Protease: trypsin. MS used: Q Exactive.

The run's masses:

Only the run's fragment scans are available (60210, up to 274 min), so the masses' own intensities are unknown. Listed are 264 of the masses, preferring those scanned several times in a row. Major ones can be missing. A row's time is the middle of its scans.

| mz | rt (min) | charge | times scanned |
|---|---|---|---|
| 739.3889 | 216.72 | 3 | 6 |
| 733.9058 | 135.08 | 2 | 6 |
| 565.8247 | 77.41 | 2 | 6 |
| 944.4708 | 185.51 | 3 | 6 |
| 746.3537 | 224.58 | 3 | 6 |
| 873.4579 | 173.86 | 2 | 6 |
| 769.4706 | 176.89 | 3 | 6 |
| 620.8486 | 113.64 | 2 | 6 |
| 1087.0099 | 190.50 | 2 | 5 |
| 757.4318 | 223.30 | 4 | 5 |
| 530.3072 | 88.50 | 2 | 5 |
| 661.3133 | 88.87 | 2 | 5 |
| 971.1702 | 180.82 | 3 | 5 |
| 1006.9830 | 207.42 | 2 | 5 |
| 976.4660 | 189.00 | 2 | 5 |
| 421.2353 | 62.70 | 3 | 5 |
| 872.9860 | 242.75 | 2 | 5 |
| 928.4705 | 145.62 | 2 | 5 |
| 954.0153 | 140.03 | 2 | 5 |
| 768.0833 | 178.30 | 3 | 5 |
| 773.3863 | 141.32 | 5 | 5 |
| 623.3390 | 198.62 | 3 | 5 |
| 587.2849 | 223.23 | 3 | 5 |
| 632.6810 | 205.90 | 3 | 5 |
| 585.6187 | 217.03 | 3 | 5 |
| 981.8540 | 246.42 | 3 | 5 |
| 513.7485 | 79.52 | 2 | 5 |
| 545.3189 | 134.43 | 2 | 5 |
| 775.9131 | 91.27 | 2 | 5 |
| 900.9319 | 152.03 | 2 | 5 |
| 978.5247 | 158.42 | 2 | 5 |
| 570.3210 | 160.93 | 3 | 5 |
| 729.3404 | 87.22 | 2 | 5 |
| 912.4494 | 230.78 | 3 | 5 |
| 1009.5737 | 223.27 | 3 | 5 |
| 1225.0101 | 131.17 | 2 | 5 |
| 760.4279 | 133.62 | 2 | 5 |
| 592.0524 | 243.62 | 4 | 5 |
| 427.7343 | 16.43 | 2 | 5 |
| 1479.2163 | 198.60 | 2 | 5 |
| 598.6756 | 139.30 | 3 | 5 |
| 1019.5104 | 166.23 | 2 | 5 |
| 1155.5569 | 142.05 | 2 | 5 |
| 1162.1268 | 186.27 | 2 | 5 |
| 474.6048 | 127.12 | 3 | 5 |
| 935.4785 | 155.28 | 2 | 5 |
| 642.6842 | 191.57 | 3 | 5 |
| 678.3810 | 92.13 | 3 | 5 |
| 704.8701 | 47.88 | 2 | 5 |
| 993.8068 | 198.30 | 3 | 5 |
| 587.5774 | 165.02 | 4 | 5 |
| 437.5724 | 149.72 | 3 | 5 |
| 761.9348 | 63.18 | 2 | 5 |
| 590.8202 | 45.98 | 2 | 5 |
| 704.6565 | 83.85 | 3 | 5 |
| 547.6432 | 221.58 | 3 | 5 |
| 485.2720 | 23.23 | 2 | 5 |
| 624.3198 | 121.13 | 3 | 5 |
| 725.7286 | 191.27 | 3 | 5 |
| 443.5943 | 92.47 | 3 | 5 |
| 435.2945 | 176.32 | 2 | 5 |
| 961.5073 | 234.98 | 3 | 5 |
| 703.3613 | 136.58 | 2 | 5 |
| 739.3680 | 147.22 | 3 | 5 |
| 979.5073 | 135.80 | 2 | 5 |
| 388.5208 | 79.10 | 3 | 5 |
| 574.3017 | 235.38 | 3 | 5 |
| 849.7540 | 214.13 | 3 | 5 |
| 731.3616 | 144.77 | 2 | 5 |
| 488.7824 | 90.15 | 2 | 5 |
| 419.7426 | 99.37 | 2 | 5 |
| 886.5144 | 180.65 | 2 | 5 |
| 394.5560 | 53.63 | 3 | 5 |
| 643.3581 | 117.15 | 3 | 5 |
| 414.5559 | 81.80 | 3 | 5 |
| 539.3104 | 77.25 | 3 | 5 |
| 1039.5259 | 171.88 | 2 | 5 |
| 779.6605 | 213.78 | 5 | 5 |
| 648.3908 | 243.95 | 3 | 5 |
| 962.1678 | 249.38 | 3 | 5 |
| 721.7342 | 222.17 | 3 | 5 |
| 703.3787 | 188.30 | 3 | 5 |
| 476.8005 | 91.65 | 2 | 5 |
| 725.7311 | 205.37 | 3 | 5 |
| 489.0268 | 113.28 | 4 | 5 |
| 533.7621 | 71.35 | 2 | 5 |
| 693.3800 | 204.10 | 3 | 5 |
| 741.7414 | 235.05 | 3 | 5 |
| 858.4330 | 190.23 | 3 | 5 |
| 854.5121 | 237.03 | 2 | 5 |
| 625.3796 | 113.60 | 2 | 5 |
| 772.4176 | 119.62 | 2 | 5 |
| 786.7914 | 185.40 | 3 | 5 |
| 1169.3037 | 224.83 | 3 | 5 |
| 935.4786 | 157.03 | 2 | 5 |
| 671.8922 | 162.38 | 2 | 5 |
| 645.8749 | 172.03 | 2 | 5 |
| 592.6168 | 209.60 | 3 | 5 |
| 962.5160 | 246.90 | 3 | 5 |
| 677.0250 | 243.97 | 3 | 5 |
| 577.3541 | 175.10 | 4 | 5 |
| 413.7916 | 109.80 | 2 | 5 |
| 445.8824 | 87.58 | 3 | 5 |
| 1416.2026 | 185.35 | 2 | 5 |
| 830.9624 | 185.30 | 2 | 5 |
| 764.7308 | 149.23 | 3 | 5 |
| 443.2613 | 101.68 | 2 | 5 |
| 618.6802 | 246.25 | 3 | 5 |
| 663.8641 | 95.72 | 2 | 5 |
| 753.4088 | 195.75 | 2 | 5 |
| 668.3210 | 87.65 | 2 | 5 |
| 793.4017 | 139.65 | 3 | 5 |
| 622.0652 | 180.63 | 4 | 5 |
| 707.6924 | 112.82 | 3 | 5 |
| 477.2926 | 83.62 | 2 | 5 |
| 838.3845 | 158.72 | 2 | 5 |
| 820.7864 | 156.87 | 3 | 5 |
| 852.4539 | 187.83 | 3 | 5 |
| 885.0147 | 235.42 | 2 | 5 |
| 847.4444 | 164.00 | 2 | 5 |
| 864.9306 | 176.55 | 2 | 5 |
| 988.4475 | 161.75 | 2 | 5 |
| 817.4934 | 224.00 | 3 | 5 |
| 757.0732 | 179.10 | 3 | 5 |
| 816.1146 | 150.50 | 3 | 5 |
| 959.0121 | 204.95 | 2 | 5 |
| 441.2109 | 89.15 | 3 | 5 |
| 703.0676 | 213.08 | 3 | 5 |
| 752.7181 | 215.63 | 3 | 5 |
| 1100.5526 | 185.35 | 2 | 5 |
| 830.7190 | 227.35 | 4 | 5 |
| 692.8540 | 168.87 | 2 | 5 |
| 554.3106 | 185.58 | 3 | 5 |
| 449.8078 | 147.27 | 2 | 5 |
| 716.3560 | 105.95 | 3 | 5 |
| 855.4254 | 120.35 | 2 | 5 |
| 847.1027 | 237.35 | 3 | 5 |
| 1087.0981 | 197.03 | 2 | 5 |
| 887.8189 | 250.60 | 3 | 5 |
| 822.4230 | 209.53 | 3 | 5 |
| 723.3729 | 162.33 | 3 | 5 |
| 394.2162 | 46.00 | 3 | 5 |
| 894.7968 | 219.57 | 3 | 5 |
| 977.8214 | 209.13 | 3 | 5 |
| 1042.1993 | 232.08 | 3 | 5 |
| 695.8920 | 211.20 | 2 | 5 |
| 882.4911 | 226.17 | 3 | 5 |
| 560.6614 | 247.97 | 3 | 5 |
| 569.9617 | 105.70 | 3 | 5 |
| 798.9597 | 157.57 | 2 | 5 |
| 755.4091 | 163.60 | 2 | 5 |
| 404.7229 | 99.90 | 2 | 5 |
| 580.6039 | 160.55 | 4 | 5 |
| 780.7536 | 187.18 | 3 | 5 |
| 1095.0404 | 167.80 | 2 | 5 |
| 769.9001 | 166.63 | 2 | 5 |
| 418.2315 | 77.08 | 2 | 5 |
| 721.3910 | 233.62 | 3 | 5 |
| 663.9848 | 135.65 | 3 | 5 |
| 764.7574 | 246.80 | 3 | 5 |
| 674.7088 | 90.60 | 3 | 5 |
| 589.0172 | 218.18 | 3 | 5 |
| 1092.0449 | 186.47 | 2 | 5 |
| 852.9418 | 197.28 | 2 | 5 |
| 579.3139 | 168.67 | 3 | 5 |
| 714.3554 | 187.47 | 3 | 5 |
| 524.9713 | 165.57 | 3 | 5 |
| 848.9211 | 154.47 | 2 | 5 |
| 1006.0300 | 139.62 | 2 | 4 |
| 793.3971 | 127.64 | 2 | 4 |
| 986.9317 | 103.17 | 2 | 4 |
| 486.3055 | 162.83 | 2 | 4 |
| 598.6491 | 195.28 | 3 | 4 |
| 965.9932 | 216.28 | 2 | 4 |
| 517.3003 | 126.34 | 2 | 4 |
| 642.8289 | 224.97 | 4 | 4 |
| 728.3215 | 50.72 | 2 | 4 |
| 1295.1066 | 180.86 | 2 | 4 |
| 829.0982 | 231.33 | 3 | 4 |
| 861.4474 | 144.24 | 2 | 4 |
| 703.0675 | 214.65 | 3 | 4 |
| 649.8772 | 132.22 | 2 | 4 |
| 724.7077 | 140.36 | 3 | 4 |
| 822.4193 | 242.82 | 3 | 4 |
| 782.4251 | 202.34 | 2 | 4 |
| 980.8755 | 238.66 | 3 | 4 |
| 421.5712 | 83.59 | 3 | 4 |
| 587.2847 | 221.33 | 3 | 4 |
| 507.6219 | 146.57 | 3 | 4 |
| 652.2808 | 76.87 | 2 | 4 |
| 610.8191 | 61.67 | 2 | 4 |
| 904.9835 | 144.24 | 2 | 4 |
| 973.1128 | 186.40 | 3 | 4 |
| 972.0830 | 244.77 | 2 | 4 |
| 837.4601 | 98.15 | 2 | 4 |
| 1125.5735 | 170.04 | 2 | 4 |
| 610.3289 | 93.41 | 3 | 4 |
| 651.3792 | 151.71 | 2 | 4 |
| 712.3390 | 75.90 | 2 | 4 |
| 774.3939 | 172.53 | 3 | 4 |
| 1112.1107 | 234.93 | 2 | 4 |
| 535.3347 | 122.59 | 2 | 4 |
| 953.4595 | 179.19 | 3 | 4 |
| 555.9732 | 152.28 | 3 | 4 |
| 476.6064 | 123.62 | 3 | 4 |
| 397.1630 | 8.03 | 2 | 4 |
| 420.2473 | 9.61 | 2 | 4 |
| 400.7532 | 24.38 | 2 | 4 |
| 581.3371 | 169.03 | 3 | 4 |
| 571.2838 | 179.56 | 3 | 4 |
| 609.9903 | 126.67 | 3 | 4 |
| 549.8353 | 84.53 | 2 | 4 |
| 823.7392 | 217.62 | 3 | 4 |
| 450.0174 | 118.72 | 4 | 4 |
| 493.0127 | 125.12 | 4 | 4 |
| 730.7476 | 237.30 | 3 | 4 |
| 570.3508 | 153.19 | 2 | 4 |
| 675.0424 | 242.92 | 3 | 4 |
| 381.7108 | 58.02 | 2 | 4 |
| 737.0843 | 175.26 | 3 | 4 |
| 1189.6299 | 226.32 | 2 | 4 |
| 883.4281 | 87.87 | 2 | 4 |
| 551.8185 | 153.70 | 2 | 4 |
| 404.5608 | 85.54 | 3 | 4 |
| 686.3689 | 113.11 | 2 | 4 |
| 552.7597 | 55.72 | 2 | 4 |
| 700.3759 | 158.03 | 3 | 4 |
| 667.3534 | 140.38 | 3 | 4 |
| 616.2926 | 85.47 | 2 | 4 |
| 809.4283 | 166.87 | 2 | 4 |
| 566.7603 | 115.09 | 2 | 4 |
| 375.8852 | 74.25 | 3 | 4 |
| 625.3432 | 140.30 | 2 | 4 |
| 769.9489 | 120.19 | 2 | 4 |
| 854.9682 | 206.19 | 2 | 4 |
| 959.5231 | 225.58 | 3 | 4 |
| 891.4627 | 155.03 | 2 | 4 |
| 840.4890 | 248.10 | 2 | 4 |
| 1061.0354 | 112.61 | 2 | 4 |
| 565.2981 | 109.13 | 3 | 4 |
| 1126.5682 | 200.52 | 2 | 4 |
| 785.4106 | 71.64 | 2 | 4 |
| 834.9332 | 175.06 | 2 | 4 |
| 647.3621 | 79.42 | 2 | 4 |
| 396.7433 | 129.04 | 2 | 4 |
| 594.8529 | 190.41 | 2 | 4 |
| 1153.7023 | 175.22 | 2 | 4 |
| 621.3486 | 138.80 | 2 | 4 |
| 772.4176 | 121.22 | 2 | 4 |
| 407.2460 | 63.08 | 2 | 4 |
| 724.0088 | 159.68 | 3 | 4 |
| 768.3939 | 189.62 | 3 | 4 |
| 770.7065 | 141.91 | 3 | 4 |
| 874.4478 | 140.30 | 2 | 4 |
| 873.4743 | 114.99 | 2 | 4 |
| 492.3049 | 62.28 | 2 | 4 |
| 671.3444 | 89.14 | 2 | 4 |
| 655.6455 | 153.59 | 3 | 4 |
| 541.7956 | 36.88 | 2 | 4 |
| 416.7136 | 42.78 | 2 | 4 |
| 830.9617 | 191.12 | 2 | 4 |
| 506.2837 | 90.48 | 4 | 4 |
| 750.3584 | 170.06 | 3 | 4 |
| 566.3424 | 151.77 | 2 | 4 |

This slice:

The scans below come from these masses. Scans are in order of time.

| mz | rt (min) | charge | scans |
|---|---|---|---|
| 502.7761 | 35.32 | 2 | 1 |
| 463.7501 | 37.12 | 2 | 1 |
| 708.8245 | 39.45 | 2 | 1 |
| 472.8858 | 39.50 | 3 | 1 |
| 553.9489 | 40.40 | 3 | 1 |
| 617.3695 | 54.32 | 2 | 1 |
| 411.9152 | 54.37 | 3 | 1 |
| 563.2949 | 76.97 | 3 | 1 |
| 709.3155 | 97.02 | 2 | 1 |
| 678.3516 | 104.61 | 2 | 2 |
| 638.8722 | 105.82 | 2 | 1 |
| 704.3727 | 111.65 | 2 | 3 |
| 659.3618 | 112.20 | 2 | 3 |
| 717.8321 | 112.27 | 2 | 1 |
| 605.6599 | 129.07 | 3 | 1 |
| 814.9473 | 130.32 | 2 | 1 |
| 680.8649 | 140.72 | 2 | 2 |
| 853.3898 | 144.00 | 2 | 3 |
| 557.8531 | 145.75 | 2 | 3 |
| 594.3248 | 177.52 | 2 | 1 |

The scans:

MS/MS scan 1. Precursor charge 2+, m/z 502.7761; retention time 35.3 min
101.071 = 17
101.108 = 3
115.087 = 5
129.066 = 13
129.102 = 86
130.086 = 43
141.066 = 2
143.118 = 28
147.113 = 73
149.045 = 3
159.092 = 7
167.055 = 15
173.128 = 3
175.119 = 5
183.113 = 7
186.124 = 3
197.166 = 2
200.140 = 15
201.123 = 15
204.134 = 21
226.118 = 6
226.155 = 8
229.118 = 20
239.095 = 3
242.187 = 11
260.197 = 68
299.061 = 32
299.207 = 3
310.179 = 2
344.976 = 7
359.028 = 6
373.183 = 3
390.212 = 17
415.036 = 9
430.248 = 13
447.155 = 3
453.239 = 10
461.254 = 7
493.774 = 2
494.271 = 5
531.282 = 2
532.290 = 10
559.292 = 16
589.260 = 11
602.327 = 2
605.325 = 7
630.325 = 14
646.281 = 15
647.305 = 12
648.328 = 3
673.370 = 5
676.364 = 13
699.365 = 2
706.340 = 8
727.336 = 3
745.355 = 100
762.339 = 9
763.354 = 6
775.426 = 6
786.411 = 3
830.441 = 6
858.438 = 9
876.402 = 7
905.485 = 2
Marked peaks:
147.113 y1
260.197 y2
706.340 y6
905.485 y8
453.239 y8²⁺
299.207 b3
430.248 b4
559.292 b5
630.325 b6
745.355 b7
373.183 b7²⁺
858.438 b8
129.102 y1-H2O
130.086 y1-NH3
242.187 y2-H2O
727.336 b7-H2O
143.118 a2
830.441 a8
493.774 parent-H2O²⁺
200.140 internal AK
201.123 internal DL-CO
229.118 internal DL
447.155 internal MEAD
101.108 immonium K
Best match: VAKMEADLK (0.99)

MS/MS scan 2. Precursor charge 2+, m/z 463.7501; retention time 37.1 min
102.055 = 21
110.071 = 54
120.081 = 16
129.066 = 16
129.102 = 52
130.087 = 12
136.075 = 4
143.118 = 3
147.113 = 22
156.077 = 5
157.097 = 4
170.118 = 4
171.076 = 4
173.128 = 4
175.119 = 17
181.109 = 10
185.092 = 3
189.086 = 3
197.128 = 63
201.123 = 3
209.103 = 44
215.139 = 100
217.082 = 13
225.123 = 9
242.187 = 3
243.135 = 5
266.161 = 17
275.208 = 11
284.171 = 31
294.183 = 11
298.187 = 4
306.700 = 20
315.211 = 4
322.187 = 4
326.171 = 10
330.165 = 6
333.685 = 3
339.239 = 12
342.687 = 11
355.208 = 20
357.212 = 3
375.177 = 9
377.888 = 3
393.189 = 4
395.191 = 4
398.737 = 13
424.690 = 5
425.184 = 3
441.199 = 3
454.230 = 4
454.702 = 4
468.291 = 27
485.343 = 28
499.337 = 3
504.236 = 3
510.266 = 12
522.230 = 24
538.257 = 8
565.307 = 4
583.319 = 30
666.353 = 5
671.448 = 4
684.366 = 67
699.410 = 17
Marked peaks:
147.113 y1
284.171 y2
355.208 y3
468.291 y4
583.319 y5
684.366 y6
342.687 y6²⁺
243.135 b2
129.102 y1-H2O
130.087 y1-NH3
266.161 y2-H2O
565.307 y5-H2O
666.353 y6-H2O
333.685 y6-H2O²⁺
225.123 b2-H2O
326.171 b3-H2O
441.199 b4-H2O
102.055 a1
215.139 a2
181.109 internal AH-CO
189.086 internal TD-CO
209.103 internal AH
217.082 internal TD
322.187 internal LAH
330.165 internal ITD
110.071 immonium H
Best match: EITDLAHK (0.98)

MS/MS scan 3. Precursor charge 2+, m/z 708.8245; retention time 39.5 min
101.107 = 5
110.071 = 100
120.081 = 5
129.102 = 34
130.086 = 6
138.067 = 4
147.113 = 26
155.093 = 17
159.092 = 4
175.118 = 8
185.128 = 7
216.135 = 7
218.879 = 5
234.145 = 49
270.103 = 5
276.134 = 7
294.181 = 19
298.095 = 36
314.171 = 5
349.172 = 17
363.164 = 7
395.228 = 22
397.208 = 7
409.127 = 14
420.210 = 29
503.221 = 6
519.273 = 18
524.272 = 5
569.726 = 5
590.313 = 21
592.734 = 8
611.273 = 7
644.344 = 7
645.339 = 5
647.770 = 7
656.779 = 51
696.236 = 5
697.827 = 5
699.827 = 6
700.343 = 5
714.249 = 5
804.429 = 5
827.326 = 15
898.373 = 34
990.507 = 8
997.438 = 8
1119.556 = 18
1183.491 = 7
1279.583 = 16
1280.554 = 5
Marked peaks:
147.113 y1
234.145 y2
349.172 y3
420.210 y4
519.273 y5
590.313 y6
990.507 y10
1119.556 y11
1279.583 y12
298.095 b2
714.249 b6
827.326 b7
898.373 b8
997.438 b9
1183.491 b11
129.102 y1-H2O
130.086 y1-NH3
216.135 y2-H2O
409.127 b3-H2O
696.236 b6-H2O
270.103 a2
185.128 internal LA
101.107 immonium K
110.071 immonium H
Best match: HC(+57.02)EGETLAVADSK (0.99)

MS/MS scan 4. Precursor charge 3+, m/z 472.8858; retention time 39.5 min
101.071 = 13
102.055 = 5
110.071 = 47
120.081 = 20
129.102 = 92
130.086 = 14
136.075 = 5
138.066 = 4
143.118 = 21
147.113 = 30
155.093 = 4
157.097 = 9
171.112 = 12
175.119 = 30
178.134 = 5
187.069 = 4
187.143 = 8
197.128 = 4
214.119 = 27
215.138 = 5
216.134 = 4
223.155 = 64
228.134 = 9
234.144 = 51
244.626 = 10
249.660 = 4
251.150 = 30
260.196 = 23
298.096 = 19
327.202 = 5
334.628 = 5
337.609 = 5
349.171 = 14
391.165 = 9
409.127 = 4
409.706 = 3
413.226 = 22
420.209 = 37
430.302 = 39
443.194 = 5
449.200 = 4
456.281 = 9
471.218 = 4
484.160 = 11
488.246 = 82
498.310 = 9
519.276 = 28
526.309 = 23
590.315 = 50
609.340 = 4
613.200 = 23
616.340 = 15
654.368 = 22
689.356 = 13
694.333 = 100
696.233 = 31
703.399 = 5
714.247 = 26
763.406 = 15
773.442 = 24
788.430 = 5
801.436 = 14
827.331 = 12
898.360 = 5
The same neutral mass as scan 3, at another charge and at about the same time. Shared peaks include scan 3's b7, b8, y1, y2, y3, y4, y5 and y6.
Marked peaks:
147.113 y1
234.144 y2
349.171 y3
420.209 y4
519.276 y5
590.315 y6
703.399 y7
298.096 b2
484.160 b4
613.200 b5
714.247 b6
827.331 b7
898.360 b8
129.102 y1-H2O
130.086 y1-NH3
216.134 y2-H2O
409.127 b3-H2O
696.233 b6-H2O
102.055 immonium E
110.071 immonium H
Best match: HC(+57.02)EGETLAVADSK (0.99)

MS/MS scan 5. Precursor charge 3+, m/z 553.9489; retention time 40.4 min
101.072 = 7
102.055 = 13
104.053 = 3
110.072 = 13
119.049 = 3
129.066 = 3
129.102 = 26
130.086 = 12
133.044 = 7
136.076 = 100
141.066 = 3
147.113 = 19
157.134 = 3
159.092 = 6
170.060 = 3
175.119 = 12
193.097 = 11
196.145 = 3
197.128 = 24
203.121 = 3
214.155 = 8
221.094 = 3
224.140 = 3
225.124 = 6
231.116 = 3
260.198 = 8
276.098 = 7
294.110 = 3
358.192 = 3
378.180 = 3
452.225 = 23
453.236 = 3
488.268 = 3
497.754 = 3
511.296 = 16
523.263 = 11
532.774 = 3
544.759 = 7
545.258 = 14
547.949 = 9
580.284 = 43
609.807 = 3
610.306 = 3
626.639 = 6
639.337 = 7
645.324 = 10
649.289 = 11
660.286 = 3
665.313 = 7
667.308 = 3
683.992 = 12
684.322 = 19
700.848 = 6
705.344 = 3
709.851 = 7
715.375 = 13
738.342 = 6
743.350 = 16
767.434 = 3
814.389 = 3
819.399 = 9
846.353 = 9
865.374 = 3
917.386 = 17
Marked peaks:
147.113 y1
260.198 y2
639.337 y5
767.434 y6
488.268 y8²⁺
609.807 y10²⁺
645.324 y11²⁺
709.851 y12²⁺
129.102 y1-H2O
130.086 y1-NH3
700.848 y12-H2O²⁺
224.140 b2-H2O
225.124 b2-NH3
667.308 b6-H2O
738.342 b7-H2O
101.072 a1
214.155 a2
547.949 parent-H2O³⁺
102.055 immonium E
110.072 immonium H
136.076 immonium Y
610.306 y10²⁺ M+1
Best match: QLEANEAHKSEYLK (0.99)

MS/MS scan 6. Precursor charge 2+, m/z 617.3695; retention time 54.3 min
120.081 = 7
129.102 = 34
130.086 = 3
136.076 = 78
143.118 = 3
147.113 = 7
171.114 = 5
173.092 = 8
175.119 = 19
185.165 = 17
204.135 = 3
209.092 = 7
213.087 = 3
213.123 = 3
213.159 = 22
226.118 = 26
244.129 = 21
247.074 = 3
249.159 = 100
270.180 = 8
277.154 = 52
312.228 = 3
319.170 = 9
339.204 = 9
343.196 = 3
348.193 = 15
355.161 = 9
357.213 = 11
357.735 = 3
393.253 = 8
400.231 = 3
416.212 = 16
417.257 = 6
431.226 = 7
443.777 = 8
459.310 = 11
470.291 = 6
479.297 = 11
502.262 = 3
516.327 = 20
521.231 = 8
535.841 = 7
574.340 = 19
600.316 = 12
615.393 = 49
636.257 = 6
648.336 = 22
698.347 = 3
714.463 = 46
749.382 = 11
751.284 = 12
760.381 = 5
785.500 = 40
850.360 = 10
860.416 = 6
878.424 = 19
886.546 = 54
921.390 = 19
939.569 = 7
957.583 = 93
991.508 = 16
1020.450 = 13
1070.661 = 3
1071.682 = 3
Marked peaks:
175.119 y1
417.257 y3
516.327 y4
615.393 y5
714.463 y6
357.735 y6²⁺
785.500 y7
393.253 y7²⁺
886.546 y8
443.777 y8²⁺
957.583 y9
479.297 y9²⁺
1070.661 y10
535.841 y10²⁺
277.154 b2
348.193 b3
400.231 y3-NH3
939.569 y9-H2O
470.291 y9-H2O²⁺
431.226 b4-H2O
502.262 b5-H2O
249.159 a2
143.118 internal AV-CO
171.114 internal AV
173.092 internal AT
226.118 internal ATA-H2O
244.129 internal ATA
270.180 internal AVV
343.196 internal ATAV
357.213 internal LATA
136.076 immonium Y
Best match: YLATAVVVNKR (0.99)

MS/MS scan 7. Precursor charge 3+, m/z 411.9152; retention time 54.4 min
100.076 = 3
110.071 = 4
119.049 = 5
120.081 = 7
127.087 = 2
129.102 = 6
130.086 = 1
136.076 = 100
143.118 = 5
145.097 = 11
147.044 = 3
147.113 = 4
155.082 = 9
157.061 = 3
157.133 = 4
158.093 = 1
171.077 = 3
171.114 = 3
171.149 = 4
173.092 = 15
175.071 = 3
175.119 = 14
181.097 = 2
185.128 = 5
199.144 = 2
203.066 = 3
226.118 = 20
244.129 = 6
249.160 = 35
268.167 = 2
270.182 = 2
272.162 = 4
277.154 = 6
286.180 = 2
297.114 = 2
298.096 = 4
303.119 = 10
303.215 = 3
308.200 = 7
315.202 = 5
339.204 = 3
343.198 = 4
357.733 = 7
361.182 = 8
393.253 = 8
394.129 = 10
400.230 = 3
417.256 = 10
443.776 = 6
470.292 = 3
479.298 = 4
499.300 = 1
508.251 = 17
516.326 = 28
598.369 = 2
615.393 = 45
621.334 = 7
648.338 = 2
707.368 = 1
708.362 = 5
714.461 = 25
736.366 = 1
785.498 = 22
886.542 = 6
The same neutral mass as scan 6, in a different charge state and at about the same time. Shared peaks include that scan's y5, y6, y6²⁺, y7, y7²⁺, y8, y8²⁺ and y9²⁺.
Marked peaks:
175.119 y1
303.215 y2
417.256 y3
516.326 y4
615.393 y5
308.200 y5²⁺
714.461 y6
357.733 y6²⁺
785.498 y7
393.253 y7²⁺
886.542 y8
443.776 y8²⁺
479.298 y9²⁺
277.154 b2
158.093 y1-NH3
400.230 y3-NH3
499.300 y4-NH3
598.369 y5-NH3
470.292 y9-H2O²⁺
249.160 a2
143.118 internal AV-CO
145.097 internal AT-CO
155.082 internal AT-H2O
157.133 internal LA-CO
171.114 internal AV
171.149 internal VV-CO
173.092 internal AT
185.128 internal LA
199.144 internal VV
226.118 internal ATA-H2O
244.129 internal ATA
270.182 internal AVV
272.162 internal TAV
343.198 internal ATAV
136.076 immonium Y
Best match: YLATAVVVNKR (0.99)

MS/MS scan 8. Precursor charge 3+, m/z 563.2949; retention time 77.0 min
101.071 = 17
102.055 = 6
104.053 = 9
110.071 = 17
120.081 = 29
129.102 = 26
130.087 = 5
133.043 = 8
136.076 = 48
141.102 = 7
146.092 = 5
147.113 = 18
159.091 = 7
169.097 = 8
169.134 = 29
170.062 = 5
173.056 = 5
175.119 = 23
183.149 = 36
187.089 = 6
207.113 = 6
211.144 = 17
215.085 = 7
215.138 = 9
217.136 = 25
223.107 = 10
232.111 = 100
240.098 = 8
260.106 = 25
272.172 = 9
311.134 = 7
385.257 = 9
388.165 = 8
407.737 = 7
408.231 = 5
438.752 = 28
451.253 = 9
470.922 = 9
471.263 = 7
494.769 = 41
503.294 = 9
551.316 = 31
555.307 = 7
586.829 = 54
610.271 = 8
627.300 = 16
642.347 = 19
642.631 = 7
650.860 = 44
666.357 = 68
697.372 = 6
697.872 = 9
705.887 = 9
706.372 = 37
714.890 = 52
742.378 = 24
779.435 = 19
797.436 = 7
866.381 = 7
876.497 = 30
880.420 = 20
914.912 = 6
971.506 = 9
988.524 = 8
Marked peaks:
175.119 y1
272.172 y2
407.737 y7²⁺
451.253 y8²⁺
988.524 y9
494.769 y9²⁺
551.316 y10²⁺
586.829 y11²⁺
650.860 y12²⁺
714.890 y13²⁺
260.106 b2
388.165 b3
797.436 y7-NH3
971.506 y9-NH3
642.347 y12-NH3²⁺
705.887 y13-H2O²⁺
706.372 y13-NH3²⁺
133.043 a1
232.111 a2
141.102 internal PA-CO
169.097 internal PA
101.071 immonium Q
120.081 immonium F
Best match: C(+57.02)VQQAISSPAAFRPR (0.99)

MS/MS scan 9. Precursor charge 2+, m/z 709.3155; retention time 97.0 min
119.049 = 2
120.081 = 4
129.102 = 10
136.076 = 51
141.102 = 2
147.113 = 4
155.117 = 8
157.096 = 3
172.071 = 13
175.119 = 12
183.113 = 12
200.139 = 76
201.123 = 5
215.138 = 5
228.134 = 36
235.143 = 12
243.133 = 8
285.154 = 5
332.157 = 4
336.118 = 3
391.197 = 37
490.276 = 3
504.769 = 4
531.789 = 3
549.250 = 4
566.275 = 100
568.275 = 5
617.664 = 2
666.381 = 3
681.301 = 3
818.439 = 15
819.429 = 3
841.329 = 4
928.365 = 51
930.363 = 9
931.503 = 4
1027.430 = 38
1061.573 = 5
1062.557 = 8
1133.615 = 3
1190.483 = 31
Marked peaks:
175.119 y1
566.275 y4
681.301 y5
841.329 y6
928.365 y7
1027.430 y8
228.134 b2
391.197 b3
549.250 y4-NH3
200.139 a2
136.076 immonium Y
Best match: NLYVSC(+57.02)DPYMR (0.99)

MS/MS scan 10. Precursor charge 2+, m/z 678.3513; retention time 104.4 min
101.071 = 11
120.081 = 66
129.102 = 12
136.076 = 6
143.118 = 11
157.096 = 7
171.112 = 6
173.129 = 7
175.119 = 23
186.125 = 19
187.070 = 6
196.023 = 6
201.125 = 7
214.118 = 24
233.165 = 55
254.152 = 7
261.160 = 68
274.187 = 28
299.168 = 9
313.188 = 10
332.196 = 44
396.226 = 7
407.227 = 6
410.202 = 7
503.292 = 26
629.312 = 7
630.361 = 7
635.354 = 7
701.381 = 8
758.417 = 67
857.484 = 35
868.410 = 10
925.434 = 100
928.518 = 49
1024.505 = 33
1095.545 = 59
Marked peaks: no ion series assigned
Best match: no confident match

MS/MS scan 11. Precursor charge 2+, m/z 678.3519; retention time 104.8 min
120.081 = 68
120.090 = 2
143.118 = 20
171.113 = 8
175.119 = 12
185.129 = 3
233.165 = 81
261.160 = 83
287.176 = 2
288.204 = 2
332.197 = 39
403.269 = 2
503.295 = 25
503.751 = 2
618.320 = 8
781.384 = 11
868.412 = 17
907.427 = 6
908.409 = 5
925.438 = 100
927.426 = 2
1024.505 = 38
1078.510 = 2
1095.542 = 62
Marked peaks:
288.204 y2
503.295 y4
618.320 y5
781.384 y6
868.412 y7
925.438 y8
1024.505 y9
1095.542 y10
261.160 b2
332.197 b3
907.427 y8-H2O
908.409 y8-NH3
503.751 y9-H2O²⁺
1078.510 y10-NH3
233.165 a2
143.118 internal AV-CO
171.113 internal AV
185.129 internal LA
120.081 immonium F
Best match: FLAVGSYDNTVR(+14.02) (0.30) or FLAVGSYD(+14.02)NTVR (0.25)

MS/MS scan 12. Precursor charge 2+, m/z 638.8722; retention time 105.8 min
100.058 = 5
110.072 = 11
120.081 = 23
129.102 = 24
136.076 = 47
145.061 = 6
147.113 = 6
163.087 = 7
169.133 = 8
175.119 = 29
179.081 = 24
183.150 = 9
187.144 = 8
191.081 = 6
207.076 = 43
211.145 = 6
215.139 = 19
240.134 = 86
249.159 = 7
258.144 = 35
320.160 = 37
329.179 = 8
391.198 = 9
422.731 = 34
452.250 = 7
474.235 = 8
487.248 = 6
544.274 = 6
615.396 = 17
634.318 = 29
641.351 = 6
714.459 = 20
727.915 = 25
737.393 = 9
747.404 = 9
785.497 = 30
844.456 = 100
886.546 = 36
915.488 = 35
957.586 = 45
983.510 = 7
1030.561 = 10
Relative to scan 6, this peptide measures about 43.01 Da heavier. Shared peaks include that scan's y1, y5, y6, y7, y8 and y9. Shifted by that mass: scan 6's b2 to 320.160, b3 to 391.198.
Marked peaks:
175.119 y1
615.396 y5
714.459 y6
785.497 y7
886.546 y8
957.586 y9
207.076 b1
320.160 b2
391.198 b3
474.235 b4-H2O
179.081 a1
136.076 immonium Y
Best match: (+43.01)-YLATAVVVNKR (0.85)

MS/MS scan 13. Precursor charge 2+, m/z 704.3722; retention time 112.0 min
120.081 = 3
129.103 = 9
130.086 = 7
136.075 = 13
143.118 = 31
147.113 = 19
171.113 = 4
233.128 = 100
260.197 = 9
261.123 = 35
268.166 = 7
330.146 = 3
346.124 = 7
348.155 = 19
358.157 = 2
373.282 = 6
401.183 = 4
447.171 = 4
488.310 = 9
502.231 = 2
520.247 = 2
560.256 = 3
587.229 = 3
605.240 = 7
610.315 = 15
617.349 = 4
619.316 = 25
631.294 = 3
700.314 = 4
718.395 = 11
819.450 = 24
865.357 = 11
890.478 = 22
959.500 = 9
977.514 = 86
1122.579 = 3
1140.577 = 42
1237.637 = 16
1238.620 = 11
Marked peaks:
147.113 y1
260.197 y2
373.282 y3
488.310 y4
617.349 y5
718.395 y6
819.450 y7
890.478 y8
977.514 y9
1140.577 y10
1237.637 y11
619.316 y11²⁺
171.113 b2
268.166 b3
129.103 y1-H2O
130.086 y1-NH3
959.500 y9-H2O
1122.579 y10-H2O
610.315 y11-H2O²⁺
143.118 a2
233.128 internal PY-CO
261.123 internal PY
330.146 internal PYS-H2O
346.124 internal TED
348.155 internal PYS
447.171 internal TTED
136.075 immonium Y
Best match: GLPYSATTEDIIK (0.99)

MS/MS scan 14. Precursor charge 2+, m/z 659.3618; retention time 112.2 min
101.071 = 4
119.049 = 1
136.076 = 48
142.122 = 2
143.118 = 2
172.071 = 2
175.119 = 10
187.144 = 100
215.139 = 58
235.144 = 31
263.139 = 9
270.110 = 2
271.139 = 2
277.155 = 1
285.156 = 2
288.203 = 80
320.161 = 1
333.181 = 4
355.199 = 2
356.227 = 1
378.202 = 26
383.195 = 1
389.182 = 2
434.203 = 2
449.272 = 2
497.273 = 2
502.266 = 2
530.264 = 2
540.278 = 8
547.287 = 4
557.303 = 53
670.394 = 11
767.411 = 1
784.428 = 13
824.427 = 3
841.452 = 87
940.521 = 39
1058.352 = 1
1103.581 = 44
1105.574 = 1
Marked peaks:
175.119 y1
288.203 y2
557.303 y5
670.394 y6
784.428 y7
841.452 y8
940.521 y9
1103.581 y10
215.139 b2
378.202 b3
540.278 y5-NH3
767.411 y7-NH3
824.427 y8-NH3
187.144 a2
172.071 internal GN
235.144 internal YV-CO
263.139 internal YV
270.110 internal PGD
271.139 internal VGN
277.155 internal IY
285.156 internal GNL
320.161 internal YVG
383.195 internal LPGD
434.203 internal YVGN
136.076 immonium Y
Best match: TIYVGNLPGDIR (0.99)

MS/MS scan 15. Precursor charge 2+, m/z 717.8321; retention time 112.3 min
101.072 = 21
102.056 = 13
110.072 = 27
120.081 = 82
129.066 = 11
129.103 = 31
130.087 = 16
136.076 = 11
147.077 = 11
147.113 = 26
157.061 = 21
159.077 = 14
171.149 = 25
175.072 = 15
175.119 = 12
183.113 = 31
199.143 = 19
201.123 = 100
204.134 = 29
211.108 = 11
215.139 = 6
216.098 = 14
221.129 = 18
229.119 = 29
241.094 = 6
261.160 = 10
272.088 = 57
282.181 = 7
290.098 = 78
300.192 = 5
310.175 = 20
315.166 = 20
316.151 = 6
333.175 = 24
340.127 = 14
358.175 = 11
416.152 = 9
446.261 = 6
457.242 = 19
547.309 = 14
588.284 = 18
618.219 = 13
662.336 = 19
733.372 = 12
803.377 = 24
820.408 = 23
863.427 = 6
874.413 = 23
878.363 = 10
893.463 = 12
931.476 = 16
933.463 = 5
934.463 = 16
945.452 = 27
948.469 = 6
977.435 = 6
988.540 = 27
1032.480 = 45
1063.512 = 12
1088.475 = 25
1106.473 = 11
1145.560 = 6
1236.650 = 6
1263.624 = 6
Marked peaks:
147.113 y1
310.175 y2
457.242 y3
588.284 y4
803.377 y6
874.413 y7
945.452 y8
1032.480 y9
1145.560 y10
175.072 b2
290.098 b3
129.103 y1-H2O
130.087 y1-NH3
157.061 b2-H2O
272.088 b3-H2O
147.077 a2
316.151 internal SDL
358.175 internal AASQ
101.072 immonium Q
120.081 immonium F
136.076 immonium Y
Best match: SSDLSAASQMFYK (0.99)
Another precursor seems to contribute: EVFLSDHYDVQSADTIEGK [z=3] - y2 204.134, b2 229.119, y3 333.175, y4 446.261, y5 547.309, y6 662.336, y7 733.372, y8 820.408, b9 1106.473

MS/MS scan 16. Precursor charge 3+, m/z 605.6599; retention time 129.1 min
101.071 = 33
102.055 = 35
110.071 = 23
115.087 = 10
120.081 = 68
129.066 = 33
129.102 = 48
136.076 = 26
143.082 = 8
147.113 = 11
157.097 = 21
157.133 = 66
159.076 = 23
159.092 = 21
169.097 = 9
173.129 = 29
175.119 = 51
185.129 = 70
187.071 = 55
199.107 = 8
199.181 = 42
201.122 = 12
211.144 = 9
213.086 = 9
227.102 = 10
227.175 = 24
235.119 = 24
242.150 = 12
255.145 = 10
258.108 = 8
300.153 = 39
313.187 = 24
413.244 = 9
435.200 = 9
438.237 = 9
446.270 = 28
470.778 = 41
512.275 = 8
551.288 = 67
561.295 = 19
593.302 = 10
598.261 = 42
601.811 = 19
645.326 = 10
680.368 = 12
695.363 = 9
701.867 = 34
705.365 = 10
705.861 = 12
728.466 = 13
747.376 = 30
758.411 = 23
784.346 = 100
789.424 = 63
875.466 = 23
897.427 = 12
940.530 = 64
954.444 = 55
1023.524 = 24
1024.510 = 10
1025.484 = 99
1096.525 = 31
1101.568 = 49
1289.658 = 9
Marked peaks:
175.119 y1
446.270 y4
561.295 y5
747.376 y6
875.466 y7
438.237 y7²⁺
1101.568 y9
551.288 y9²⁺
601.811 y10²⁺
1289.658 y11
645.326 y11²⁺
701.867 y12²⁺
758.411 y13²⁺
187.071 b2
300.153 b3
413.244 b4
593.302 y10-NH3²⁺
159.076 a2
102.055 immonium E
159.092 immonium W
Best match: GEIIISTPEKWDALSR (0.99)

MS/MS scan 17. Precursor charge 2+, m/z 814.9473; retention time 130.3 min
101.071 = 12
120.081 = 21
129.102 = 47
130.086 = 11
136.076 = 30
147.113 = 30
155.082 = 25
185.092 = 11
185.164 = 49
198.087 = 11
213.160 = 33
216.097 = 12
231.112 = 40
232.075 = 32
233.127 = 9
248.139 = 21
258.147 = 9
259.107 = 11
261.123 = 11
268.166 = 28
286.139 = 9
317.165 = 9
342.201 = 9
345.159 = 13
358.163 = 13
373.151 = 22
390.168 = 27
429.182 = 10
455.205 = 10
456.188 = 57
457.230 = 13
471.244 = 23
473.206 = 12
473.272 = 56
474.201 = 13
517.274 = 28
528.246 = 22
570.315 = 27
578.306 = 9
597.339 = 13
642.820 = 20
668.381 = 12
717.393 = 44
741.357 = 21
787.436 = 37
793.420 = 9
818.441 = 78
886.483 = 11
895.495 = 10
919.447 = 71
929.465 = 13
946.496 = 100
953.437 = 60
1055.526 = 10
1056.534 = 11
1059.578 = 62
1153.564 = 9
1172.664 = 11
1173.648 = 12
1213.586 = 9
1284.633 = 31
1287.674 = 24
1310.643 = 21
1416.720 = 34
Marked peaks:
517.274 y5
717.393 y7
818.441 y8
946.496 y9
1059.578 y10
1172.664 y11
1287.674 y12
1416.720 y13
213.160 b2
342.201 b3
457.230 b4
570.315 b5
929.465 y9-NH3
185.164 a2
358.163 internal EDL
471.244 internal EDLL
101.071 immonium Q
Best match: LVEDLLQTSISTGPR (0.99)

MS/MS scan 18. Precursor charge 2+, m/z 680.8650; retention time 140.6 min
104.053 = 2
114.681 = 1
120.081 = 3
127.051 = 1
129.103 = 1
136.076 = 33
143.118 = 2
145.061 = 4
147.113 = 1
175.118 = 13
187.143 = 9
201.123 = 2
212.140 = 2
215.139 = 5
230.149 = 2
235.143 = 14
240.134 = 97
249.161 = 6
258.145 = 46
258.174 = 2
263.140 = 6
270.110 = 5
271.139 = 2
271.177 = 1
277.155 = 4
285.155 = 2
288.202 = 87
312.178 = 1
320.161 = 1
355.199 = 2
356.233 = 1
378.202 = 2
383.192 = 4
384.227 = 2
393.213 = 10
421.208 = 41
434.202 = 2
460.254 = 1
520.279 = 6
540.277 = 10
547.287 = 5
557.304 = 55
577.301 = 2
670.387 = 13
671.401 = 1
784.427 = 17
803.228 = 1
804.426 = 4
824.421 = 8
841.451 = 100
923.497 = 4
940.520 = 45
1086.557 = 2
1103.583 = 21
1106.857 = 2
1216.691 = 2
Compared with scan 14, this peptide measures about 43.01 Da heavier. Recurring here: that scan's y1, y2, y5, y6, y7, y8, y9 and y10. Moved by the same mass: that scan's b2 to 258.145, b3 to 421.208.
Marked peaks:
175.118 y1
288.202 y2
460.254 y4
557.304 y5
670.387 y6
784.427 y7
841.451 y8
940.520 y9
1103.583 y10
145.061 b1
258.145 b2
421.208 b3
520.279 b4
577.301 b5
804.426 b7
271.177 y2-NH3
540.277 y5-NH3
824.421 y8-NH3
923.497 y9-NH3
1086.557 y10-NH3
240.134 b2-H2O
230.149 a2
393.213 a3
235.143 internal YV-CO
249.161 internal IY-CO
263.140 internal YV
270.110 internal PGD
271.139 internal VGN
277.155 internal IY
285.155 internal GNL
320.161 internal YVG
383.192 internal LPGD
384.227 internal VGNL
434.202 internal YVGN
136.076 immonium Y
Best match: (+43.01)-TIYVGNLPGDIR (0.90)

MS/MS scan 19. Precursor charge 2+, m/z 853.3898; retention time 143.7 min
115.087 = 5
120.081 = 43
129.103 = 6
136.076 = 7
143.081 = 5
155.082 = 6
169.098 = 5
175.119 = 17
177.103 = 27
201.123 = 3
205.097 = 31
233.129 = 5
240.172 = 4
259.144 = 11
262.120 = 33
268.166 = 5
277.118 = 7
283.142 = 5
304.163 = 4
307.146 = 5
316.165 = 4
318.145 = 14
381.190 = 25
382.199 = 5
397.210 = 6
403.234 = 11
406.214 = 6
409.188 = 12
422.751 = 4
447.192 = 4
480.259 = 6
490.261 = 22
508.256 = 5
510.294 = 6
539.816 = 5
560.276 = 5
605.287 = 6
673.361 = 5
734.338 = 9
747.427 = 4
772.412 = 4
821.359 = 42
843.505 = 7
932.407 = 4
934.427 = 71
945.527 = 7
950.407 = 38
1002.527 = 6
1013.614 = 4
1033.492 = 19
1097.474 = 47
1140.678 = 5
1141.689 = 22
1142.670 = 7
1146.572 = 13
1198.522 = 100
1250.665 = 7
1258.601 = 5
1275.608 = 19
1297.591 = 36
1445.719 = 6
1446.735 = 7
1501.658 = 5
Marked peaks:
175.119 y1
304.163 y2
403.234 y3
490.261 y4
605.287 y5
734.338 y6
821.359 y7
950.407 y8
1097.474 y9
1198.522 y10
1297.591 y11
205.097 b2
262.120 b3
409.188 b4
508.256 b5
932.407 y8-H2O
177.103 a2
381.190 a4
480.259 a5
201.123 internal VT
277.118 internal FE
120.081 immonium F
Best match: GFGFVTFESEDSVER (0.99)

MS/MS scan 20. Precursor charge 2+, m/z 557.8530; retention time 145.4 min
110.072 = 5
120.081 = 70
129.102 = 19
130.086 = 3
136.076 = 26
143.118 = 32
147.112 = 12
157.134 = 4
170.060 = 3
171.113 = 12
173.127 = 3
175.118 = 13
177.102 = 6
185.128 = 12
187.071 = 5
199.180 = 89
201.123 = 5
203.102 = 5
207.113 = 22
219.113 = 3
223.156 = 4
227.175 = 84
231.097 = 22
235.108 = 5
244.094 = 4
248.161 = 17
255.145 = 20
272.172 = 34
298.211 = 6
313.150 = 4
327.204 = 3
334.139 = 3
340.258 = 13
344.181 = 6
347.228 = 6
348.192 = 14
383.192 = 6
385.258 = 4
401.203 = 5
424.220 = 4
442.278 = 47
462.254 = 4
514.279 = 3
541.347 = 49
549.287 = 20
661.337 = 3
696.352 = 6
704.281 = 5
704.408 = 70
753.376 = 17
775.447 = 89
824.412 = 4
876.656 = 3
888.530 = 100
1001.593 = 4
Marked peaks:
175.118 y1
272.172 y2
385.258 y3
442.278 y4
541.347 y5
704.408 y6
775.447 y7
888.530 y8
227.175 b2
340.258 b3
255.145 y2-NH3
199.180 a2
143.118 internal GI-CO
157.134 internal LA-CO
171.113 internal GI
185.128 internal LA
207.113 internal AY-CO
235.108 internal AY
298.211 internal LLA
348.192 internal LAY
136.076 immonium Y
Best match: LLLAYVGIPR (0.99)

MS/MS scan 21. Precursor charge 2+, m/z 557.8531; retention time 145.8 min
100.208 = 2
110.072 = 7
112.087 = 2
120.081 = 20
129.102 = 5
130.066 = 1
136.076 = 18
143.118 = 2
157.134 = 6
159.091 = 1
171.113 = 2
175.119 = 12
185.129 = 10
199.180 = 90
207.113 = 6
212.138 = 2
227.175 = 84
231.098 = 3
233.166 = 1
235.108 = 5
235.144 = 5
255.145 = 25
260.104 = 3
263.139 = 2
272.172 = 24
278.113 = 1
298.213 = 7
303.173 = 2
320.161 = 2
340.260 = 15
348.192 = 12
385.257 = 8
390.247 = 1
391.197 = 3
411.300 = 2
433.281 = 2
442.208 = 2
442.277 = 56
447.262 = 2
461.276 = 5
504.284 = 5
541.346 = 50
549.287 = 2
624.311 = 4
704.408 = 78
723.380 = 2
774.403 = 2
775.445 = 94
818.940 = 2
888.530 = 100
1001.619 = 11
Same precursor as scan 20 and at about the same time. The peaks in common include scan 20's y1, y2, y3, y4, y5, y6, y7 and y8.
Marked peaks:
175.119 y1
272.172 y2
385.257 y3
442.277 y4
541.346 y5
704.408 y6
775.445 y7
888.530 y8
1001.619 y9
227.175 b2
340.260 b3
411.300 b4
255.145 y2-NH3
199.180 a2
143.118 internal GI-CO
157.134 internal LA-CO
171.113 internal GI
185.129 internal LA
207.113 internal AY-CO
235.108 internal AY
235.144 internal YV-CO
263.139 internal YV
298.213 internal LLA
320.161 internal YVG
348.192 internal LAY
391.197 internal AYVG
447.262 internal LAYV
461.276 internal LLAY
112.087 immonium R-NH3
136.076 immonium Y
Best match: LLLAYVGIPR (0.99)

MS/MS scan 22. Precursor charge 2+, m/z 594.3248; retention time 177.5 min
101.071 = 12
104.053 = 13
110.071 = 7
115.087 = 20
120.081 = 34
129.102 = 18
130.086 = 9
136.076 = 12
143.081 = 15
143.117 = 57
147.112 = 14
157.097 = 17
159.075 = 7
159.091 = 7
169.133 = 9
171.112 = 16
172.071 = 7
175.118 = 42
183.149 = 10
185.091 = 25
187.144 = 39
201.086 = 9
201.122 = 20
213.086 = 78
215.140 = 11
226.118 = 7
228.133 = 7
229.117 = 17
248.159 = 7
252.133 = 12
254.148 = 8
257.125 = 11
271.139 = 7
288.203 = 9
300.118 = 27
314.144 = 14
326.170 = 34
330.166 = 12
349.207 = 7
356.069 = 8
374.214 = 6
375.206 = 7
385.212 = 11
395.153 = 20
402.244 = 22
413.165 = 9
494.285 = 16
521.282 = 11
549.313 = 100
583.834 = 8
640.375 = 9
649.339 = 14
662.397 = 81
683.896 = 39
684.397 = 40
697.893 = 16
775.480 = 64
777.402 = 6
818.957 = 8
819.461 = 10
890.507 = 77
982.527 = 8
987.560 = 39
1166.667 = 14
Marked peaks:
175.118 y1
288.203 y2
402.244 y3
549.313 y4
662.397 y5
775.480 y6
890.507 y7
987.560 y8
494.285 y8²⁺
201.086 b2
413.165 b4
395.153 b4-H2O
157.097 internal SP-CO
185.091 internal SP
201.122 internal DL-CO
213.086 internal PD
228.133 internal NL
229.117 internal DL
300.118 internal SPD
326.170 internal PDL
120.081 immonium F
Best match: (+42.01)-ASPDLLFNLR (0.99)

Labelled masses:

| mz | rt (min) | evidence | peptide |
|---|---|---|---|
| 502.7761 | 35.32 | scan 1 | VAKMEADLK |
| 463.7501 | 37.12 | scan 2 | EITDLAHK |
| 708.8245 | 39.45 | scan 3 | HC(+57.02)EGETLAVADSK |
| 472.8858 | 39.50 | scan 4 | HC(+57.02)EGETLAVADSK |
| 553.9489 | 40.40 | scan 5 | QLEANEAHKSEYLK |
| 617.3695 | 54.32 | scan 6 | YLATAVVVNKR |
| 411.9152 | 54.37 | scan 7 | YLATAVVVNKR |
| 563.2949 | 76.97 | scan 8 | C(+57.02)VQQAISSPAAFRPR |
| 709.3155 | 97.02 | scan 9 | NLYVSC(+57.02)DPYMR |
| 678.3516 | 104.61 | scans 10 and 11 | FLAVGSYDNTVR(+14.02) (only a guess) |
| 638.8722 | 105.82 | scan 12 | (+43.01)-YLATAVVVNKR |
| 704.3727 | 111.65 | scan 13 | GLPYSATTEDIIK |
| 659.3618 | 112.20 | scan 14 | TIYVGNLPGDIR |
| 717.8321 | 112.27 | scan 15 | SSDLSAASQMFYK |
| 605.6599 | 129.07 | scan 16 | GEIIISTPEKWDALSR |
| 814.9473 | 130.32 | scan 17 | LVEDLLQTSISTGPR |
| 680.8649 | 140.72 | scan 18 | (+43.01)-TIYVGNLPGDIR |
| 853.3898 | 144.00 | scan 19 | GFGFVTFESEDSVER |
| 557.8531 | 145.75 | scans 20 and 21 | LLLAYVGIPR |
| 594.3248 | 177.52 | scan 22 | (+42.01)-ASPDLLFNLR |